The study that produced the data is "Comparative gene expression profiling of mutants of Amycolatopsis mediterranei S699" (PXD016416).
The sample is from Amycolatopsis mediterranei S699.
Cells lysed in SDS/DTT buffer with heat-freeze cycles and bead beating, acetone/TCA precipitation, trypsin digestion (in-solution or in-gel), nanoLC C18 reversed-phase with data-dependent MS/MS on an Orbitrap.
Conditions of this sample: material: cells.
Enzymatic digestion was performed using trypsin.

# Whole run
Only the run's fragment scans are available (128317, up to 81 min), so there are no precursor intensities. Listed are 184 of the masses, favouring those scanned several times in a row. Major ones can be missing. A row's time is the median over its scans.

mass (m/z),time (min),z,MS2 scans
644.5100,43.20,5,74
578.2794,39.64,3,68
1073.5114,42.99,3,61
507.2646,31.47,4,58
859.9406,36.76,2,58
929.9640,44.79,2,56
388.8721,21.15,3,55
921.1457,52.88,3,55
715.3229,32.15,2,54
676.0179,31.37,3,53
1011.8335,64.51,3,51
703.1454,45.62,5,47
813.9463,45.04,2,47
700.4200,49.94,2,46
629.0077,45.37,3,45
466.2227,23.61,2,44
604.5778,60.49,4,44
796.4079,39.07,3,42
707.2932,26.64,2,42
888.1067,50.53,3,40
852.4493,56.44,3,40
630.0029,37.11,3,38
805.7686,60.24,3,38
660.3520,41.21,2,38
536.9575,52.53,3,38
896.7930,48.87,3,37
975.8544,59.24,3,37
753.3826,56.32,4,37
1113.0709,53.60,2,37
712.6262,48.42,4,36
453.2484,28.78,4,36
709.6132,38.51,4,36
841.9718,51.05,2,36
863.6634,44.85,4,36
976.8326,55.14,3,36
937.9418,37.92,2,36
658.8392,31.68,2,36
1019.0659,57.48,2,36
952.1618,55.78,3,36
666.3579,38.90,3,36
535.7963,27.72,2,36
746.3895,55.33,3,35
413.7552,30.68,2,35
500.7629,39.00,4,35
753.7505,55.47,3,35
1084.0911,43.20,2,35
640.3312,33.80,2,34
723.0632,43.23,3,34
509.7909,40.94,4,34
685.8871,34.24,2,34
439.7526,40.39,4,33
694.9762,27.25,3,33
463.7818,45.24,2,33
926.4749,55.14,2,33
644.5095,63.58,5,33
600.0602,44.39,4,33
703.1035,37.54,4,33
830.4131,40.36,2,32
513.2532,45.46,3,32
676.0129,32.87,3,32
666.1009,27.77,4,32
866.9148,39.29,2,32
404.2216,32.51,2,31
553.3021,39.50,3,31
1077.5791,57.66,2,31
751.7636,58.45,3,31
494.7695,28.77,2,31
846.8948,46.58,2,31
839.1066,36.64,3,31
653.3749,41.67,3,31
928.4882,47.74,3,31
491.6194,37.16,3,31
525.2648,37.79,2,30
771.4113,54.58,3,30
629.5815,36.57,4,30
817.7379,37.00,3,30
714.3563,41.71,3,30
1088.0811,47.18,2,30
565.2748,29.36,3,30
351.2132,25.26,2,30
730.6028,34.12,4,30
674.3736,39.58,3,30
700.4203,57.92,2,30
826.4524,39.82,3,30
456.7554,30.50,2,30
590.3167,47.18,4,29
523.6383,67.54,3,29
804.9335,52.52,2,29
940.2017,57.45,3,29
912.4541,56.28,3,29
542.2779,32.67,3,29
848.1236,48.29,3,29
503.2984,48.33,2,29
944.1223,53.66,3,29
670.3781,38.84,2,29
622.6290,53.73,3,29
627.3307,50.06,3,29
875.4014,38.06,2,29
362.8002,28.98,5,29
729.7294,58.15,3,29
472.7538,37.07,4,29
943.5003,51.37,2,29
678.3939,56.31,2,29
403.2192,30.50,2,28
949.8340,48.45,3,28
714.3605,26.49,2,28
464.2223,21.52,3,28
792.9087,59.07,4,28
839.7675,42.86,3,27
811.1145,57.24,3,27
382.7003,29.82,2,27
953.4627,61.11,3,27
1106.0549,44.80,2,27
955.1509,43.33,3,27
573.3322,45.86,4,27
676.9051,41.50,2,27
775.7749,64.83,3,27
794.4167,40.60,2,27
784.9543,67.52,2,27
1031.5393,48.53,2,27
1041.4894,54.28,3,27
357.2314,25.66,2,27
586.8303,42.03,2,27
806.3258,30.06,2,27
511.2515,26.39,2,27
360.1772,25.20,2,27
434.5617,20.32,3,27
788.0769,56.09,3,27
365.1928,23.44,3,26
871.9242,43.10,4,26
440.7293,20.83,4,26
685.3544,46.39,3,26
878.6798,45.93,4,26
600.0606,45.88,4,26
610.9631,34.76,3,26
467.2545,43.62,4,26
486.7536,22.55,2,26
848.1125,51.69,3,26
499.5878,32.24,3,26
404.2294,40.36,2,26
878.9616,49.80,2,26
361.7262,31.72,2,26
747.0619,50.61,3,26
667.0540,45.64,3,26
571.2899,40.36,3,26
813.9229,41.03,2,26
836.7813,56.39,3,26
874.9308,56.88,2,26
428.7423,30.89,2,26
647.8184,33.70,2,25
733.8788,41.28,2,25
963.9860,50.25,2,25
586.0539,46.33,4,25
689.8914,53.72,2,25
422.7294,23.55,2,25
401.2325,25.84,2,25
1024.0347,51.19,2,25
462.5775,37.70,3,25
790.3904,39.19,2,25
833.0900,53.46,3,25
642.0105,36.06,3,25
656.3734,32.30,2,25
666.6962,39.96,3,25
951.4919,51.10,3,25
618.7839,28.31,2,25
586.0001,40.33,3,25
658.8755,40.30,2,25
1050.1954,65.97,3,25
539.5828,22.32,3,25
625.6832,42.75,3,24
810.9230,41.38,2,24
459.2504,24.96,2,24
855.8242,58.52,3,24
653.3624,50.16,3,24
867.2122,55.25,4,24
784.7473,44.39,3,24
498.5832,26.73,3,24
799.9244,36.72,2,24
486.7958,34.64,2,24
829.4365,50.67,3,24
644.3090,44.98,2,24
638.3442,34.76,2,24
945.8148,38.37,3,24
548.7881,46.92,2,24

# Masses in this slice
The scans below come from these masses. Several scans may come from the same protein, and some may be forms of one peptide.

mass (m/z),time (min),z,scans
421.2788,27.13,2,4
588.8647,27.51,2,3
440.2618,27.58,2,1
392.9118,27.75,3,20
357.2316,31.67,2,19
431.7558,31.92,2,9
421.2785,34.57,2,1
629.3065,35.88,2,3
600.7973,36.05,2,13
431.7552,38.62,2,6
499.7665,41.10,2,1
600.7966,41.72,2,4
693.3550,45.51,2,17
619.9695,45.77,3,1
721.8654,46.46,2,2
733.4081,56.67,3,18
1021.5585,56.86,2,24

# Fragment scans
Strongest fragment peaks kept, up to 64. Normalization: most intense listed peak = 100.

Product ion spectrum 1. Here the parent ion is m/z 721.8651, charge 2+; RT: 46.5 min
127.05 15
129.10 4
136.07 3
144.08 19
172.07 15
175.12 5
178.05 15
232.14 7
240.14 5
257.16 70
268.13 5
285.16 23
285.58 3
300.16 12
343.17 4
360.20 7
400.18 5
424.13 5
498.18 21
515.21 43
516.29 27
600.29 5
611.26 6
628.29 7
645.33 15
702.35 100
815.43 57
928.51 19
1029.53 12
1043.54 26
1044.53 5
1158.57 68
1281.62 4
Call: [+57.0215]-NLDDLLGEGVQGR
Certainty: toss-up, 60%
Also possible: n/a
Fragment annotation: a1 144.08, b1 172.07, y1 175.12, y2 232.14, a2 257.16, b2-NH3 268.13, b2 285.16, LGE internal 300.16, y3-NH3 343.17, y3 360.20, b3 400.18, b4-NH3 498.18, b4 515.21, y5 516.29, b5-NH3 611.26, b5 628.29, y6 645.33, y7 702.35, y8 815.43, y9 928.51, y10 1043.54, y11 1158.57

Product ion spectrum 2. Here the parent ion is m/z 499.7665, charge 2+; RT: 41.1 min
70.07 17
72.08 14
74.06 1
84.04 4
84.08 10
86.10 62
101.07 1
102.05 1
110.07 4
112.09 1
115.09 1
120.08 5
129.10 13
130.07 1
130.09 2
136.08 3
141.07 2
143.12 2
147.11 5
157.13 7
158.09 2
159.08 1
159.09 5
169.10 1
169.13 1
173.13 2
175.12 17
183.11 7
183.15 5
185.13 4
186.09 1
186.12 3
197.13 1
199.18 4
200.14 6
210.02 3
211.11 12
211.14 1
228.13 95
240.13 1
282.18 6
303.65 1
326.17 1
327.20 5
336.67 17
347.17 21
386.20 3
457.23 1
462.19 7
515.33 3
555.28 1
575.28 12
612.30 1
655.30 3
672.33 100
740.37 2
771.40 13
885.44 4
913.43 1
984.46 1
Call: LNVPLDGDR
Certainty: near certain, 99%
Also possible: n/a
Fragment annotation: immonium P 70.07, immonium V 72.08, immonium L/I 86.10, immonium R-NH3 112.09, y1-NH3 158.09, VP-CO internal 169.13, y1 175.12, PL-CO internal 183.15, VP internal 197.13, a2 200.14, b2-NH3 211.11, PL internal 211.14, b2 228.13, PLD internal 326.17, b3 327.20, y6++ 336.67, y3 347.17, y7++ 386.20, y4 462.19, y5 575.28, y6-NH3 655.30, y6 672.33, y7 771.40, y8 885.44

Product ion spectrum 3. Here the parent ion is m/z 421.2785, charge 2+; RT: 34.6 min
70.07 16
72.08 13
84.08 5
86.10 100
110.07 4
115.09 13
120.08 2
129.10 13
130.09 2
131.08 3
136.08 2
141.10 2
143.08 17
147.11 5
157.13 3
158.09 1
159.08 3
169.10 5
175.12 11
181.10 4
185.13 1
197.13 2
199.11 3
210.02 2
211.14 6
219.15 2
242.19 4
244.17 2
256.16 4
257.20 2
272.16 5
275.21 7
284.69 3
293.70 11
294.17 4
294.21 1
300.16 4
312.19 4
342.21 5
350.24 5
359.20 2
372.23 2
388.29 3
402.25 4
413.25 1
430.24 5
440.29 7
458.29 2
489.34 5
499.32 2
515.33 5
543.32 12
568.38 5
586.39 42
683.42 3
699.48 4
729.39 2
Call: AALPTIKK
Certainty: near certain, 99%
Also possible: n/a
Fragment annotation: immonium P 70.07, immonium K-NH3 84.08, immonium L/I 86.10, a2 115.09, y1-H2O 129.10, y1-NH3 130.09, b2 143.08, y1 147.11, AL-CO internal 157.13, PT-H2O internal 181.10, AL internal 185.13, PT internal 199.11, LP internal 211.14, IK internal 242.19, b3 256.16, y2-H2O 257.20, y2 275.21, y5-H2O++ 284.69, y5++ 293.70, LPT internal 312.19, y6++ 350.24, y3 388.29, PTIK internal 440.29, y4 489.34, y5-H2O 568.38, y5 586.39, y6 699.48

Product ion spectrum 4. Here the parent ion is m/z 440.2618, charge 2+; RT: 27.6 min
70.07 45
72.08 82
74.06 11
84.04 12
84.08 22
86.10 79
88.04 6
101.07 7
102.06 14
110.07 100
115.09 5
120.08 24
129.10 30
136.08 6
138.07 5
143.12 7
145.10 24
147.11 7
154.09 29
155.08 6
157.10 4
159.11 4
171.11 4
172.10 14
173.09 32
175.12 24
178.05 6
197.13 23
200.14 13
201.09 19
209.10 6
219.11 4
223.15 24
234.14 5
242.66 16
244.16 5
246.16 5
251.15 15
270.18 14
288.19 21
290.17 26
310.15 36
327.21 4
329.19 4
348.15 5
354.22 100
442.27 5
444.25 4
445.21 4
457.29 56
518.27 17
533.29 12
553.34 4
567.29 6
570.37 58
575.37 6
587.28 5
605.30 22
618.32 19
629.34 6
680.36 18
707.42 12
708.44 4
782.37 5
Call: TAHLGRPK
Certainty: very likely, 95%
Also possible: n/a
Fragment annotation: immonium P 70.07, a1 74.06, immonium K-NH3 84.08, immonium L/I 86.10, immonium H 110.07, y1-H2O 129.10, LG-CO internal 143.12, a2 145.10, y1 147.11, b2-H2O 155.08, LG internal 171.11, b2 173.09, AH internal 209.10, HL-CO internal 223.15, y2 244.16, HL internal 251.15, b3 310.15, y6++ 354.22, y4 457.29, y5-NH3 553.34, y5 570.37, y6 707.42

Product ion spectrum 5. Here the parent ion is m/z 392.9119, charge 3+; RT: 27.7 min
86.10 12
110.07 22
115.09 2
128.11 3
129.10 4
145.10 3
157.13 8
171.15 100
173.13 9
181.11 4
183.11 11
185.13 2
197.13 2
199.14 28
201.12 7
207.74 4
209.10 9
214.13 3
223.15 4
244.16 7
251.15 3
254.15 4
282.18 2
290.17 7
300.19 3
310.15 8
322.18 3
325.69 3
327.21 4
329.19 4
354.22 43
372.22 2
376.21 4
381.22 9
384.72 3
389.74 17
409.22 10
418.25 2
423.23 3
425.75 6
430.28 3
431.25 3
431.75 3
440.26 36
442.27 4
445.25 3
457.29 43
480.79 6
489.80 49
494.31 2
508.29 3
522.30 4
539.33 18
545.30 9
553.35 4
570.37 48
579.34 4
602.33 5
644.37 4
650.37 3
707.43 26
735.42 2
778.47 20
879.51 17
Compared with scan 4, this peptide measures about 297.20 Da heavier. Recurring here: that scan's y2, y4, y5, y6 and y6++.
Call: VVVTAHLGRPK
Certainty: near certain, 99%
Also possible: n/a
Fragment annotation: immonium L/I 86.10, immonium H 110.07, y1-H2O 129.10, a2 171.15, VT-CO internal 173.13, AH-CO internal 181.11, VT-H2O internal 183.11, b2 199.14, VT internal 201.12, AH internal 209.10, GR internal 214.13, HL-CO internal 223.15, y2 244.16, HL internal 251.15, VVT-H2O internal 282.18, VVT internal 300.19, TAH internal 310.15, AHL internal 322.18, LGR internal 327.21, y6++ 354.22, y7-NH3++ 381.22, y7++ 389.74, VTAH internal 409.22, TAHL internal 423.23, y8-H2O++ 431.25, y8-NH3++ 431.75, y8++ 440.26, y4 457.29, y9-H2O++ 480.79, y9++ 489.80, y10++ 539.33, y5-NH3 553.35, y5 570.37, y6 707.43, y7 778.47, y8 879.51

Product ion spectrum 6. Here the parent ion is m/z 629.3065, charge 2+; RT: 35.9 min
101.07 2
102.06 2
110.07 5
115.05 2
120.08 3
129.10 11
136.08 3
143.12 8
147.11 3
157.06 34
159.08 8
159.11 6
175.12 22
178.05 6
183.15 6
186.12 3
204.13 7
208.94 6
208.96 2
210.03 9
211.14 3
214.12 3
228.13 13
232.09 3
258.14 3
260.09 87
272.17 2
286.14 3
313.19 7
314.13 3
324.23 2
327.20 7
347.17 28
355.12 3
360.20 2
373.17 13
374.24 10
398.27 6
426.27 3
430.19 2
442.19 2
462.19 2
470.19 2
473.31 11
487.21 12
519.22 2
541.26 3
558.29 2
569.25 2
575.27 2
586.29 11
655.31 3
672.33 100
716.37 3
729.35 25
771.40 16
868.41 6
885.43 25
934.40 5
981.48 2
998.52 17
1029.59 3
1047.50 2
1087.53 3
Call: SD[+57.0215]LNVPLDGDR
Certainty: toss-up, 50%
Also possible: [+57.0215]-SDLNVPLDGDR (long shot, 25%)
Fragment annotation (top candidate): y1 175.12, PL-CO internal 183.15, NV-CO internal 186.12, PL internal 211.14, NV internal 214.12, LN internal 228.13, a2 232.09, D[+57.0215]L-CO internal 258.14, b2 260.09, D[+57.0215]L internal 286.14, LNV internal 327.20, y3 347.17, b3 373.17, y4 462.19, b4-NH3 470.19, b4 487.21, b5-NH3 569.25, y5 575.27, b5 586.29, y6-NH3 655.31, y6 672.33, y7 771.40, y8-NH3 868.41, y8 885.43, y9 998.52

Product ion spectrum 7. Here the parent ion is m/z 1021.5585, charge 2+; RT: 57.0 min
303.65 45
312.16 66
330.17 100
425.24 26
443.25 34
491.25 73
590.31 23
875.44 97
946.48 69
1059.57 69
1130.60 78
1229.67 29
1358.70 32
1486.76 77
Call: LSELLGAEVALAGDLVGESAK
Certainty: near certain, 99%
Also possible: n/a
Fragment annotation: b3-H2O 312.16, b3 330.17, b4-H2O 425.24, b4 443.25, y5 491.25, y6 590.31, y9 875.44, y10 946.48, y11 1059.57, y12 1130.60, y13 1229.67, y14 1358.70, y16 1486.76

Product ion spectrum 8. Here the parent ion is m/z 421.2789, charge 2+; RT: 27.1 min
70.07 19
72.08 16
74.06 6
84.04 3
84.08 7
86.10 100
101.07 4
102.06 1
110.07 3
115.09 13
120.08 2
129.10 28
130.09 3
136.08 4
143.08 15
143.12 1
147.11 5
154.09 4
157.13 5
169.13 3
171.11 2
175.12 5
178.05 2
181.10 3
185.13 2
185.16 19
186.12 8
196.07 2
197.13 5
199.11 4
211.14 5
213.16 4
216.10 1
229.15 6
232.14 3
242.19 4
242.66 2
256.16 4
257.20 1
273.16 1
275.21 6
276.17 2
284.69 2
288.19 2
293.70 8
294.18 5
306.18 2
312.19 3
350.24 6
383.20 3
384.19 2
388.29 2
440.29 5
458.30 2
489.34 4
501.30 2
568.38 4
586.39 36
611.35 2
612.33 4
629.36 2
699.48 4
Same precursor as scan 3, but 8 min earlier. Recurring here: scan 3's y1, y2, y3, y4, y5, y5++, y6 and y6++.
Call: AALPTIKK
Certainty: near certain, 99%
Also possible: n/a
Fragment annotation: immonium P 70.07, immonium T 74.06, immonium K-NH3 84.08, immonium L/I 86.10, a2 115.09, y1-H2O 129.10, y1-NH3 130.09, b2 143.08, y1 147.11, AL-CO internal 157.13, PT-CO internal 171.11, PT-H2O internal 181.10, AL internal 185.13, PT internal 199.11, LP internal 211.14, IK internal 242.19, b3 256.16, y2-H2O 257.20, y2 275.21, y5-H2O++ 284.69, y5++ 293.70, LPT internal 312.19, y6++ 350.24, y3 388.29, PTIK internal 440.29, y4 489.34, y5-H2O 568.38, y5 586.39, y6 699.48

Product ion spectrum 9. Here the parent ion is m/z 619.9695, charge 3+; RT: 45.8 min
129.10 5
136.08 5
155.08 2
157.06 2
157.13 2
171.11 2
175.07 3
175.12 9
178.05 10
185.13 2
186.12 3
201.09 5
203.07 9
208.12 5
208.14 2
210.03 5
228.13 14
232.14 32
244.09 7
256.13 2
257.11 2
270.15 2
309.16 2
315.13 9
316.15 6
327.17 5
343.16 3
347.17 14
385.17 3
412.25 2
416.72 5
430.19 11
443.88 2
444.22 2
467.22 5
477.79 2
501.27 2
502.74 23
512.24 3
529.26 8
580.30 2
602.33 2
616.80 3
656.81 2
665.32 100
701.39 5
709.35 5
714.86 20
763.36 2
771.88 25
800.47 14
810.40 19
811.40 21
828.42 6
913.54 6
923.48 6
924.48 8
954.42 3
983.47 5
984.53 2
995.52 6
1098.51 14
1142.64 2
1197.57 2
Call: SDLNVPLDGDRITDDGR
Certainty: near certain, 99%
Also possible: n/a
Fragment annotation: a2 175.07, y1 175.12, b2 203.07, LN internal 228.13, y2 232.14, b3 316.15, DLN internal 343.16, y3 347.17, y7++ 416.72, b4 430.19, a5 501.27, y9++ 502.74, b5-NH3 512.24, b5 529.26, y11++ 616.80, y12-NH3++ 656.81, y12++ 665.32, y13++ 714.86, y14-NH3++ 763.36, y14++ 771.88, y15++ 828.42

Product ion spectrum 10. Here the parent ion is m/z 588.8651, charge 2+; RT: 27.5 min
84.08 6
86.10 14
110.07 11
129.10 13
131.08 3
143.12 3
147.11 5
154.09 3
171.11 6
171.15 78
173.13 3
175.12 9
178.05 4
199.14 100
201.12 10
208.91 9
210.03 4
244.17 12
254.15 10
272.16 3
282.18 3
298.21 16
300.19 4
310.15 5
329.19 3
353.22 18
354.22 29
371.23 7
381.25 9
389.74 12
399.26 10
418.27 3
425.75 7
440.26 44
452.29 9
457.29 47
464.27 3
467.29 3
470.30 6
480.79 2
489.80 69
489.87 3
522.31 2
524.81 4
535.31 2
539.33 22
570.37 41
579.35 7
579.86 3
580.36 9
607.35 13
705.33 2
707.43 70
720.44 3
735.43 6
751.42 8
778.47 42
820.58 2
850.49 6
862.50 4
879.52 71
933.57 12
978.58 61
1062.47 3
Same neutral mass as scan 5, in a different charge state and at about the same time. The peaks in common include scan 5's y6, y6++, y7, y7++, y8, y8++, y9++ and y10++.
Call: VVVTAHLGRPK
Certainty: near certain, 99%
Also possible: n/a
Fragment annotation: immonium K-NH3 84.08, immonium L/I 86.10, immonium H 110.07, y1-H2O 129.10, LG-CO internal 143.12, y1 147.11, LG internal 171.11, a2 171.15, VT-CO internal 173.13, b2 199.14, VT internal 201.12, y2 244.17, VTA-H2O internal 254.15, VTA internal 272.16, VVT-H2O internal 282.18, b3 298.21, VVT internal 300.19, TAH internal 310.15, y6++ 354.22, VVTA internal 371.23, b4-H2O 381.25, y7++ 389.74, b4 399.26, y8++ 440.26, b5-H2O 452.29, y4 457.29, HLGR internal 464.27, b9++ 467.29, b5 470.30, y9-H2O++ 480.79, y9++ 489.80, y10++ 539.33, y5 570.37, precursor-H2O++ 579.86, precursor-NH3++ 580.36, b6 607.35, y6 707.43, b7 720.44, y7 778.47, y8-NH3 862.50, y8 879.52, b9 933.57, y9 978.58

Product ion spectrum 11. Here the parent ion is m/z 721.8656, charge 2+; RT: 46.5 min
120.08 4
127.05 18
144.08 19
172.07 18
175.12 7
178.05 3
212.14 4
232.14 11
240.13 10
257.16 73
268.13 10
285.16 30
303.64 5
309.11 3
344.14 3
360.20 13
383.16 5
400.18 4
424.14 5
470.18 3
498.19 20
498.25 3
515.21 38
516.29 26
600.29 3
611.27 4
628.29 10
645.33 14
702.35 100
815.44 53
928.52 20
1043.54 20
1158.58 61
Call: [+57.0215]-NLDDLLGEGVQGR
Certainty: toss-up, 45%
Also possible: n/a
Fragment annotation: a1 144.08, b1 172.07, y1 175.12, y2 232.14, a2 257.16, b2-NH3 268.13, b2 285.16, LDD internal 344.14, y3 360.20, b3-NH3 383.16, b3 400.18, b4-NH3 498.19, b4 515.21, y5 516.29, b5-NH3 611.27, b5 628.29, y6 645.33, y7 702.35, y8 815.44, y9 928.52, y10 1043.54, y11 1158.58

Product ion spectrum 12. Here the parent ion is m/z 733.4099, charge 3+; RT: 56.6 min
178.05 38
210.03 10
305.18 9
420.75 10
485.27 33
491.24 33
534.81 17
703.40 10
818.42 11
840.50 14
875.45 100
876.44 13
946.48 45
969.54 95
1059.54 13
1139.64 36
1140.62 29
Relative to scan 7, this peptide measures about 156.11 Da heavier. Recurring here: scan 7's y5, y9 and y10.
Call: RLSELLGAEVALAGDLVGESAK
Certainty: very likely, 90%
Also possible: n/a
Fragment annotation: y3 305.18, b8++ 420.75, b9++ 485.27, y5 491.24, b10++ 534.81, y7 703.40, y8 818.42, b8 840.50, y9 875.45, y10 946.48, b9 969.54, b11 1139.64

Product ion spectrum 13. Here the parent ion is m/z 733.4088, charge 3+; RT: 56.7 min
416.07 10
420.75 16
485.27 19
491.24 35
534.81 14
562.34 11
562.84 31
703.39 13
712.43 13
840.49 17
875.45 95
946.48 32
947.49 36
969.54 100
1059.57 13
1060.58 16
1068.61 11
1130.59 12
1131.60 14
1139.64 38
Same precursor as scan 12 and at about the same time. Shared peaks include that scan's b9, b9++, b10++, b11, y5, y7, y9 and y10.
Call: RLSELLGAEVALAGDLVGESAK
Certainty: very likely, 90%
Also possible: n/a
Fragment annotation: b8++ 420.75, b9++ 485.27, y5 491.24, b10++ 534.81, y7 703.39, b6 712.43, b8 840.49, y9 875.45, y10 946.48, y10 isotope 947.49, b9 969.54, y11 1059.57, y11 isotope 1060.58, b10 1068.61, y12 1130.59, b11 1139.64

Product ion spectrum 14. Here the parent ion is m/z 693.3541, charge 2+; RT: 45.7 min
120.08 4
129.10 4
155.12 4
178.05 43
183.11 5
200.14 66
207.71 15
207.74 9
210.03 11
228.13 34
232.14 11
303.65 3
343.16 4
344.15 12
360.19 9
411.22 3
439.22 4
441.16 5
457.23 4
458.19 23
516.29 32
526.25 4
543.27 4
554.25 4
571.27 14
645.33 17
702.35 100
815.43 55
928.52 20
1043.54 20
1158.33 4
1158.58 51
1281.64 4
Call: NLDDLLGEGVQGR
Certainty: near certain, 99%
Also possible: n/a
Fragment annotation: a2 200.14, b2 228.13, y2 232.14, b3 343.16, LDD internal 344.15, y3 360.19, b4-NH3 441.16, LDDL internal 457.23, b4 458.19, y5 516.29, b5-NH3 554.25, b5 571.27, y6 645.33, y7 702.35, y8 815.43, y9 928.52, y10 1043.54, y11 1158.58

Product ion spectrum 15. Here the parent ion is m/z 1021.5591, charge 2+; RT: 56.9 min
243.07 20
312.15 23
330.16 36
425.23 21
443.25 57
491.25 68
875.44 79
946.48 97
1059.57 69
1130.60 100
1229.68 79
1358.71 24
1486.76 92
Same precursor as scan 7 and at about the same time. Recurring here: that scan's y5, y9, y10, y11, y12, y13, y14 and y16.
Call: LSELLGAEVALAGDLVGESAK
Certainty: near certain, 99%
Also possible: n/a
Fragment annotation: b3-H2O 312.15, b3 330.16, b4 443.25, y5 491.25, y9 875.44, y10 946.48, y11 1059.57, y12 1130.60, y13 1229.68, y14 1358.71, y16 1486.76

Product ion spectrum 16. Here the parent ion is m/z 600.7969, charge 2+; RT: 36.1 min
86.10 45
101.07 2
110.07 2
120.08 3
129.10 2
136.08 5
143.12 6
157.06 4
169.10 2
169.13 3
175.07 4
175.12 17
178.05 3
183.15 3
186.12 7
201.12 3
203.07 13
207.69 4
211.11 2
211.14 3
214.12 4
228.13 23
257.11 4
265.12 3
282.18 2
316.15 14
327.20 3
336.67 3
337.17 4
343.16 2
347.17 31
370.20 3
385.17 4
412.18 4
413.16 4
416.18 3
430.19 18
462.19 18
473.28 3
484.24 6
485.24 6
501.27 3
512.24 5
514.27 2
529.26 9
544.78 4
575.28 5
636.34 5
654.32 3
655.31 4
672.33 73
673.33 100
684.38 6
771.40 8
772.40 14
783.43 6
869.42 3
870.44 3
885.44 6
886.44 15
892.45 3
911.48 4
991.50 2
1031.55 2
Relative to scan 2, this peptide measures about 202.06 Da heavier. Recurring here: that scan's y1, y3, y4, y5, y6, y6++, y7 and y8. Shifted by that mass: that scan's b2 to 430.19 (b4 here), b3 to 529.26 (b5 here).
Call: SDLNVPLDGDR
Certainty: near certain, 99%
Also possible: n/a
Fragment annotation: immonium L/I 86.10, a2 175.07, y1 175.12, PL-CO internal 183.15, NV-CO internal 186.12, b2 203.07, PL internal 211.14, NV internal 214.12, LN internal 228.13, b3 316.15, LNV internal 327.20, y6++ 336.67, DLN internal 343.16, y3 347.17, b4-H2O 412.18, b4-NH3 413.16, b4 430.19, y4 462.19, a5 501.27, b5-NH3 512.24, b5 529.26, y5 575.28, y6-H2O 654.32, y6 672.33, y7 771.40, y8 885.44

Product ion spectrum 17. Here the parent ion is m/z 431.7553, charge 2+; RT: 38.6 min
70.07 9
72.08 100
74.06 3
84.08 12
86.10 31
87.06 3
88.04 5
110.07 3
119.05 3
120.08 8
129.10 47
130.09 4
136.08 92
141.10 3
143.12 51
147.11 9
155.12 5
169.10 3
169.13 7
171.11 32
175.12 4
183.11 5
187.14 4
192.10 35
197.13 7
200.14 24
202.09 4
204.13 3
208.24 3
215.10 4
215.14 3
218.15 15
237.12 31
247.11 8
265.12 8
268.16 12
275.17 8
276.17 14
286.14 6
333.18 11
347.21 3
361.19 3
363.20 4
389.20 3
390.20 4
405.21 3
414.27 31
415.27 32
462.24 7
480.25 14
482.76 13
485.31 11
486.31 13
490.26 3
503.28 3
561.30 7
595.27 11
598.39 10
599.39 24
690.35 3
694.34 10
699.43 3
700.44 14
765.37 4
Call: YTLAPVAK
Certainty: near certain, 99%
Also possible: n/a
Fragment annotation: immonium P 70.07, immonium V 72.08, immonium T 74.06, immonium K-NH3 84.08, immonium L/I 86.10, y1-H2O 129.10, y1-NH3 130.09, immonium Y 136.08, AP-CO internal 141.10, VA-CO internal 143.12, y1 147.11, AP internal 169.10, PV-CO internal 169.13, VA internal 171.11, TL-CO internal 187.14, PV internal 197.13, y2-H2O 200.14, TL internal 215.14, y2 218.15, a2 237.12, b2-H2O 247.11, b2 265.12, APV internal 268.16, y4 414.27, y5 485.31, y6 598.39, y7 699.43

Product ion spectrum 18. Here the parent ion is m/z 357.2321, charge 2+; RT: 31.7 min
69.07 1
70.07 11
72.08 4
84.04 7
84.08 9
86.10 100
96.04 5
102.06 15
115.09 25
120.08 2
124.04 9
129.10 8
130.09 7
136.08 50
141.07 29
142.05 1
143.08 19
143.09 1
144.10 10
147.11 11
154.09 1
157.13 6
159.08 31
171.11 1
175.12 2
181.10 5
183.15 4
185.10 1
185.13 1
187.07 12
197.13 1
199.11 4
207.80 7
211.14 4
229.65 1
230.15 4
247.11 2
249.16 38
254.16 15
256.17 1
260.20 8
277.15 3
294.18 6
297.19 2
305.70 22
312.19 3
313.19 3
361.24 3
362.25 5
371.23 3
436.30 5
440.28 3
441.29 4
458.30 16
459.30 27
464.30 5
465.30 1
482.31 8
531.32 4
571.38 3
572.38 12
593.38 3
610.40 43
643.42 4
Compared with scan 3, this peptide measures about 128.09 Da lighter. Recurring here: scan 3's b2, b3 and y1. Shifted by that mass, divided by the ion's charge: that scan's y3 to 260.20 (y2 here), y4 to 361.24 (y3 here), y5 to 458.30 (y4 here), y5++ to 229.65 (y4++ here), y6 to 571.38 (y5 here).
Call: AALPTIK
Certainty: very likely, 95%
Also possible: n/a
Fragment annotation: immonium P 70.07, immonium K-NH3 84.08, immonium L/I 86.10, a2 115.09, y1-H2O 129.10, y1-NH3 130.09, b2 143.08, y1 147.11, y4++ 229.65, b3 256.17, y2 260.20, LPT-H2O internal 294.18, LPT internal 312.19, y3 361.24, y4-H2O 440.28, y4 458.30, y5 571.38

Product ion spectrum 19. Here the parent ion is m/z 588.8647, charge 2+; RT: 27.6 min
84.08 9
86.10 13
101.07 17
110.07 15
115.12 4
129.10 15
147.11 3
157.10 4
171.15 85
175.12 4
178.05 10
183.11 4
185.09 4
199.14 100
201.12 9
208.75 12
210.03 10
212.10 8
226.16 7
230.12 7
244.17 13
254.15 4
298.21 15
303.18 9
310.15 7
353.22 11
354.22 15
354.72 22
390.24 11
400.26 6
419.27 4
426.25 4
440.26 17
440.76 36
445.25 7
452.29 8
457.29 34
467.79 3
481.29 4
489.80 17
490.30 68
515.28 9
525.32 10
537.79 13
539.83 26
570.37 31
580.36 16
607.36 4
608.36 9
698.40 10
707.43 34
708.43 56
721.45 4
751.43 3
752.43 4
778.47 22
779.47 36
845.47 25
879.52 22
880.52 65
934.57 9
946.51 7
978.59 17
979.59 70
The same precursor as scan 10 and at about the same time. The peaks in common include scan 10's y5, y6, y6++, y7, y8, y8++, y9 and y9++.
Call: VVVTAHLGRPK
Certainty: near certain, 99%
Also possible: n/a
Fragment annotation: immonium K-NH3 84.08, immonium L/I 86.10, immonium H 110.07, y1-H2O 129.10, y1 147.11, a2 171.15, VT-H2O internal 183.11, b2 199.14, VT internal 201.12, y2-H2O 226.16, y2 244.17, b3 298.21, TAH internal 310.15, y6++ 354.22, y3 400.26, y8++ 440.26, b5-H2O 452.29, y4 457.29, y9++ 489.80, y5 570.37, precursor-NH3++ 580.36, b6 607.36, y6 707.43, y7 778.47, y8 879.52, y9 978.59

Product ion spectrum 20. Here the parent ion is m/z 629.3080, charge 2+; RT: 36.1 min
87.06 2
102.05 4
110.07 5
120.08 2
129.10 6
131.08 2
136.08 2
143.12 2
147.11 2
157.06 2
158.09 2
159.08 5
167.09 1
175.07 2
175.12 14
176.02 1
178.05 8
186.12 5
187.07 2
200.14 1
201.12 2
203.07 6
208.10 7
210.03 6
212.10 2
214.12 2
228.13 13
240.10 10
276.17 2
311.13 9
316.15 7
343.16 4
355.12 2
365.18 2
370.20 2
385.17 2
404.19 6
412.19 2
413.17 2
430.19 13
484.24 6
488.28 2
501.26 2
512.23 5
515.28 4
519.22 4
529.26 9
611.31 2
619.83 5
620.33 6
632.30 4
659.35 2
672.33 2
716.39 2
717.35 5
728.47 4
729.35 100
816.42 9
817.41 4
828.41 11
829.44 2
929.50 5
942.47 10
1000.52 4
Relative to scan 16, the neutral mass is about 57.02 Da heavier. The peaks in common include scan 16's b2, b3, b4, b5 and y1. Shifted by that mass, divided by the ion's charge: that scan's y3 to 404.19, y4 to 519.22, y5 to 632.30, y6 to 729.35, y6++ to 365.18.
Call: SDLNVPLDGD[+57.0215]R
Certainty: likely, 70%
Also possible: n/a
Fragment annotation: immonium N 87.06, y1-NH3 158.09, a2 175.07, y1 175.12, NV-CO internal 186.12, LN-CO internal 200.14, b2 203.07, NV internal 214.12, LN internal 228.13, b3 316.15, DLN internal 343.16, y6++ 365.18, y3 404.19, b4-H2O 412.19, b4-NH3 413.17, b4 430.19, a5 501.26, b5-NH3 512.23, y4 519.22, b5 529.26, y5 632.30, y6 729.35, y7 828.41, y8 942.47

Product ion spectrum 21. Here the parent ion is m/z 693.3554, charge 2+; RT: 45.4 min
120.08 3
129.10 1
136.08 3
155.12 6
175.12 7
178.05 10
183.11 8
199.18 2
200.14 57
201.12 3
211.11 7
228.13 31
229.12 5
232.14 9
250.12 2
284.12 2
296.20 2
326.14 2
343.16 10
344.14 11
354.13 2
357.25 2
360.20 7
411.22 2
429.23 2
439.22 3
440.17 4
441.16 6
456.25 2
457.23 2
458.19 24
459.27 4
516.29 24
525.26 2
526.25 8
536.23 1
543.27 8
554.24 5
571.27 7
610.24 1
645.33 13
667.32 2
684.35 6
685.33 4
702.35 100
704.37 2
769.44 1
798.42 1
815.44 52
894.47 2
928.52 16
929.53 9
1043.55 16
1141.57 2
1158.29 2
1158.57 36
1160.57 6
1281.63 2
The same precursor as scan 14 and at about the same time. Recurring here: that scan's y3, y5, y6, y7, y8, y9, y10 and y11.
Call: NLDDLLGEGVQGR
Certainty: near certain, 99%
Also possible: n/a
Fragment annotation: y1 175.12, a2 200.14, LD-CO internal 201.12, b2-NH3 211.11, b2 228.13, LD internal 229.12, y2 232.14, b3-NH3 326.14, b3 343.16, LDD internal 344.14, y3 360.20, b4-H2O 440.17, b4-NH3 441.16, y9-NH3++ 456.25, LDDL internal 457.23, b4 458.19, y4 459.27, y5 516.29, a5 543.27, b5-NH3 554.24, b5 571.27, y6 645.33, y7 702.35, y8 815.44, y9 928.52, y10 1043.55, y11 1158.57

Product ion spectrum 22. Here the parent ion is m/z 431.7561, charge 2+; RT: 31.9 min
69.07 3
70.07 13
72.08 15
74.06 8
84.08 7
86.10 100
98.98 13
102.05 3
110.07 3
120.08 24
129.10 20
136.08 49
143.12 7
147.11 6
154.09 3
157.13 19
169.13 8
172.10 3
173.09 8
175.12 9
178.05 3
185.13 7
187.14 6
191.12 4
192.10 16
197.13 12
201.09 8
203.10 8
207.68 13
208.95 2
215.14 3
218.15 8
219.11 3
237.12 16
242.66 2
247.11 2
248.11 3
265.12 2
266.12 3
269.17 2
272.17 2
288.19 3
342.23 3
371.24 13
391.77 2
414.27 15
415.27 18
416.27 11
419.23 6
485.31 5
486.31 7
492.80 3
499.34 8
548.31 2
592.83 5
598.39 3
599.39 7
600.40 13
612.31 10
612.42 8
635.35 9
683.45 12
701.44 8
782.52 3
The same precursor as scan 17, but 7 min earlier. The peaks in common include that scan's b2, y1, y2, y4, y5 and y6.
Call: YTLAPVAK
Certainty: near certain, 98%
Also possible: n/a
Fragment annotation: immonium P 70.07, immonium V 72.08, immonium T 74.06, immonium K-NH3 84.08, immonium L/I 86.10, y1-H2O 129.10, immonium Y 136.08, y1 147.11, y2 218.15, a2 237.12, b2-H2O 247.11, b2 265.12, y4 414.27, y5 485.31, y6 598.39

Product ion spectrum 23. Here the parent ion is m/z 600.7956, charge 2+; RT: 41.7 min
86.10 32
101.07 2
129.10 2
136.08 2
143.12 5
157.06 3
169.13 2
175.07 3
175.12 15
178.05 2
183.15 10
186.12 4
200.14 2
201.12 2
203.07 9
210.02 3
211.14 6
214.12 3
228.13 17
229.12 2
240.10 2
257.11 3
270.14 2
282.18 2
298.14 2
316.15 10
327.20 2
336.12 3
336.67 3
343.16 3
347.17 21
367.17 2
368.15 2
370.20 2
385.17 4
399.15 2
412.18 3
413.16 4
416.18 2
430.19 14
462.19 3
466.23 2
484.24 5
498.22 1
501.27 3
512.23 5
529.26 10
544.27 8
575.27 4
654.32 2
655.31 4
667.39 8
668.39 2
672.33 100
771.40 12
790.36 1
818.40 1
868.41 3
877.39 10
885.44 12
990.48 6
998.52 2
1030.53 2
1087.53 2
The same precursor as scan 16, but 6 min later. The peaks in common include scan 16's y1, y3, y4, y5, y6, y6++, y7 and y8.
Call: SDLNVPLDGDR
Certainty: near certain, 99%
Also possible: n/a
Fragment annotation: immonium L/I 86.10, a2 175.07, y1 175.12, PL-CO internal 183.15, NV-CO internal 186.12, LN-CO internal 200.14, DL-CO internal 201.12, b2 203.07, PL internal 211.14, NV internal 214.12, LN internal 228.13, DL internal 229.12, b3-H2O 298.14, b3 316.15, LNV internal 327.20, y6++ 336.67, DLN internal 343.16, y3 347.17, b4-H2O 412.18, b4-NH3 413.16, b4 430.19, y4 462.19, PLDGD internal 498.22, a5 501.27, b5-NH3 512.23, b5 529.26, y5 575.27, y6-H2O 654.32, y6-NH3 655.31, y6 672.33, y7 771.40, y8-NH3 868.41, y8 885.44, y9 998.52

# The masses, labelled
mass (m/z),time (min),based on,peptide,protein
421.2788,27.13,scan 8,AALPTIKK,pgk
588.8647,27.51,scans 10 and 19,VVVTAHLGRPK,pgk
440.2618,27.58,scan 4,TAHLGRPK,pgk
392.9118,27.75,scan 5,VVVTAHLGRPK,pgk
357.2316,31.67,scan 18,AALPTIK,pgk
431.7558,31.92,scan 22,YTLAPVAK,pgk
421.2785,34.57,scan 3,AALPTIKK,pgk
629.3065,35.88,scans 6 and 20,SDLNVPLDGD[+57.0215]R (uncertain),"pgk, if the peptide is right"
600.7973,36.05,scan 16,SDLNVPLDGDR,pgk
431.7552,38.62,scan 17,YTLAPVAK,pgk
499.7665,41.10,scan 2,LNVPLDGDR,pgk
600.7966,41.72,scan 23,SDLNVPLDGDR,pgk
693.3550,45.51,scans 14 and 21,NLDDLLGEGVQGR,pgk
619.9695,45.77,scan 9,SDLNVPLDGDRITDDGR,pgk
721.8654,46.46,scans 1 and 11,[+57.0215]-NLDDLLGEGVQGR (uncertain),"pgk, if the peptide is right"
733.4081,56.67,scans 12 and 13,RLSELLGAEVALAGDLVGESAK,pgk
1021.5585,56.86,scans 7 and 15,LSELLGAEVALAGDLVGESAK,pgk

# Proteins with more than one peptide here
- Scans 2, 3, 4, 5, 7, 8, 9, 10, 12, 13, 14, 15, 16, 17, 18, 19, 21, 22 and 23: 11 peptides of Phosphoglycerate kinase (pgk, A0A9R0NVD3). These scans cover residues 5-17, 23-39, 42-49, 57-67 and 74-103 of its 404 residues. Scans 1, 6, 11 and 20 may belong here too.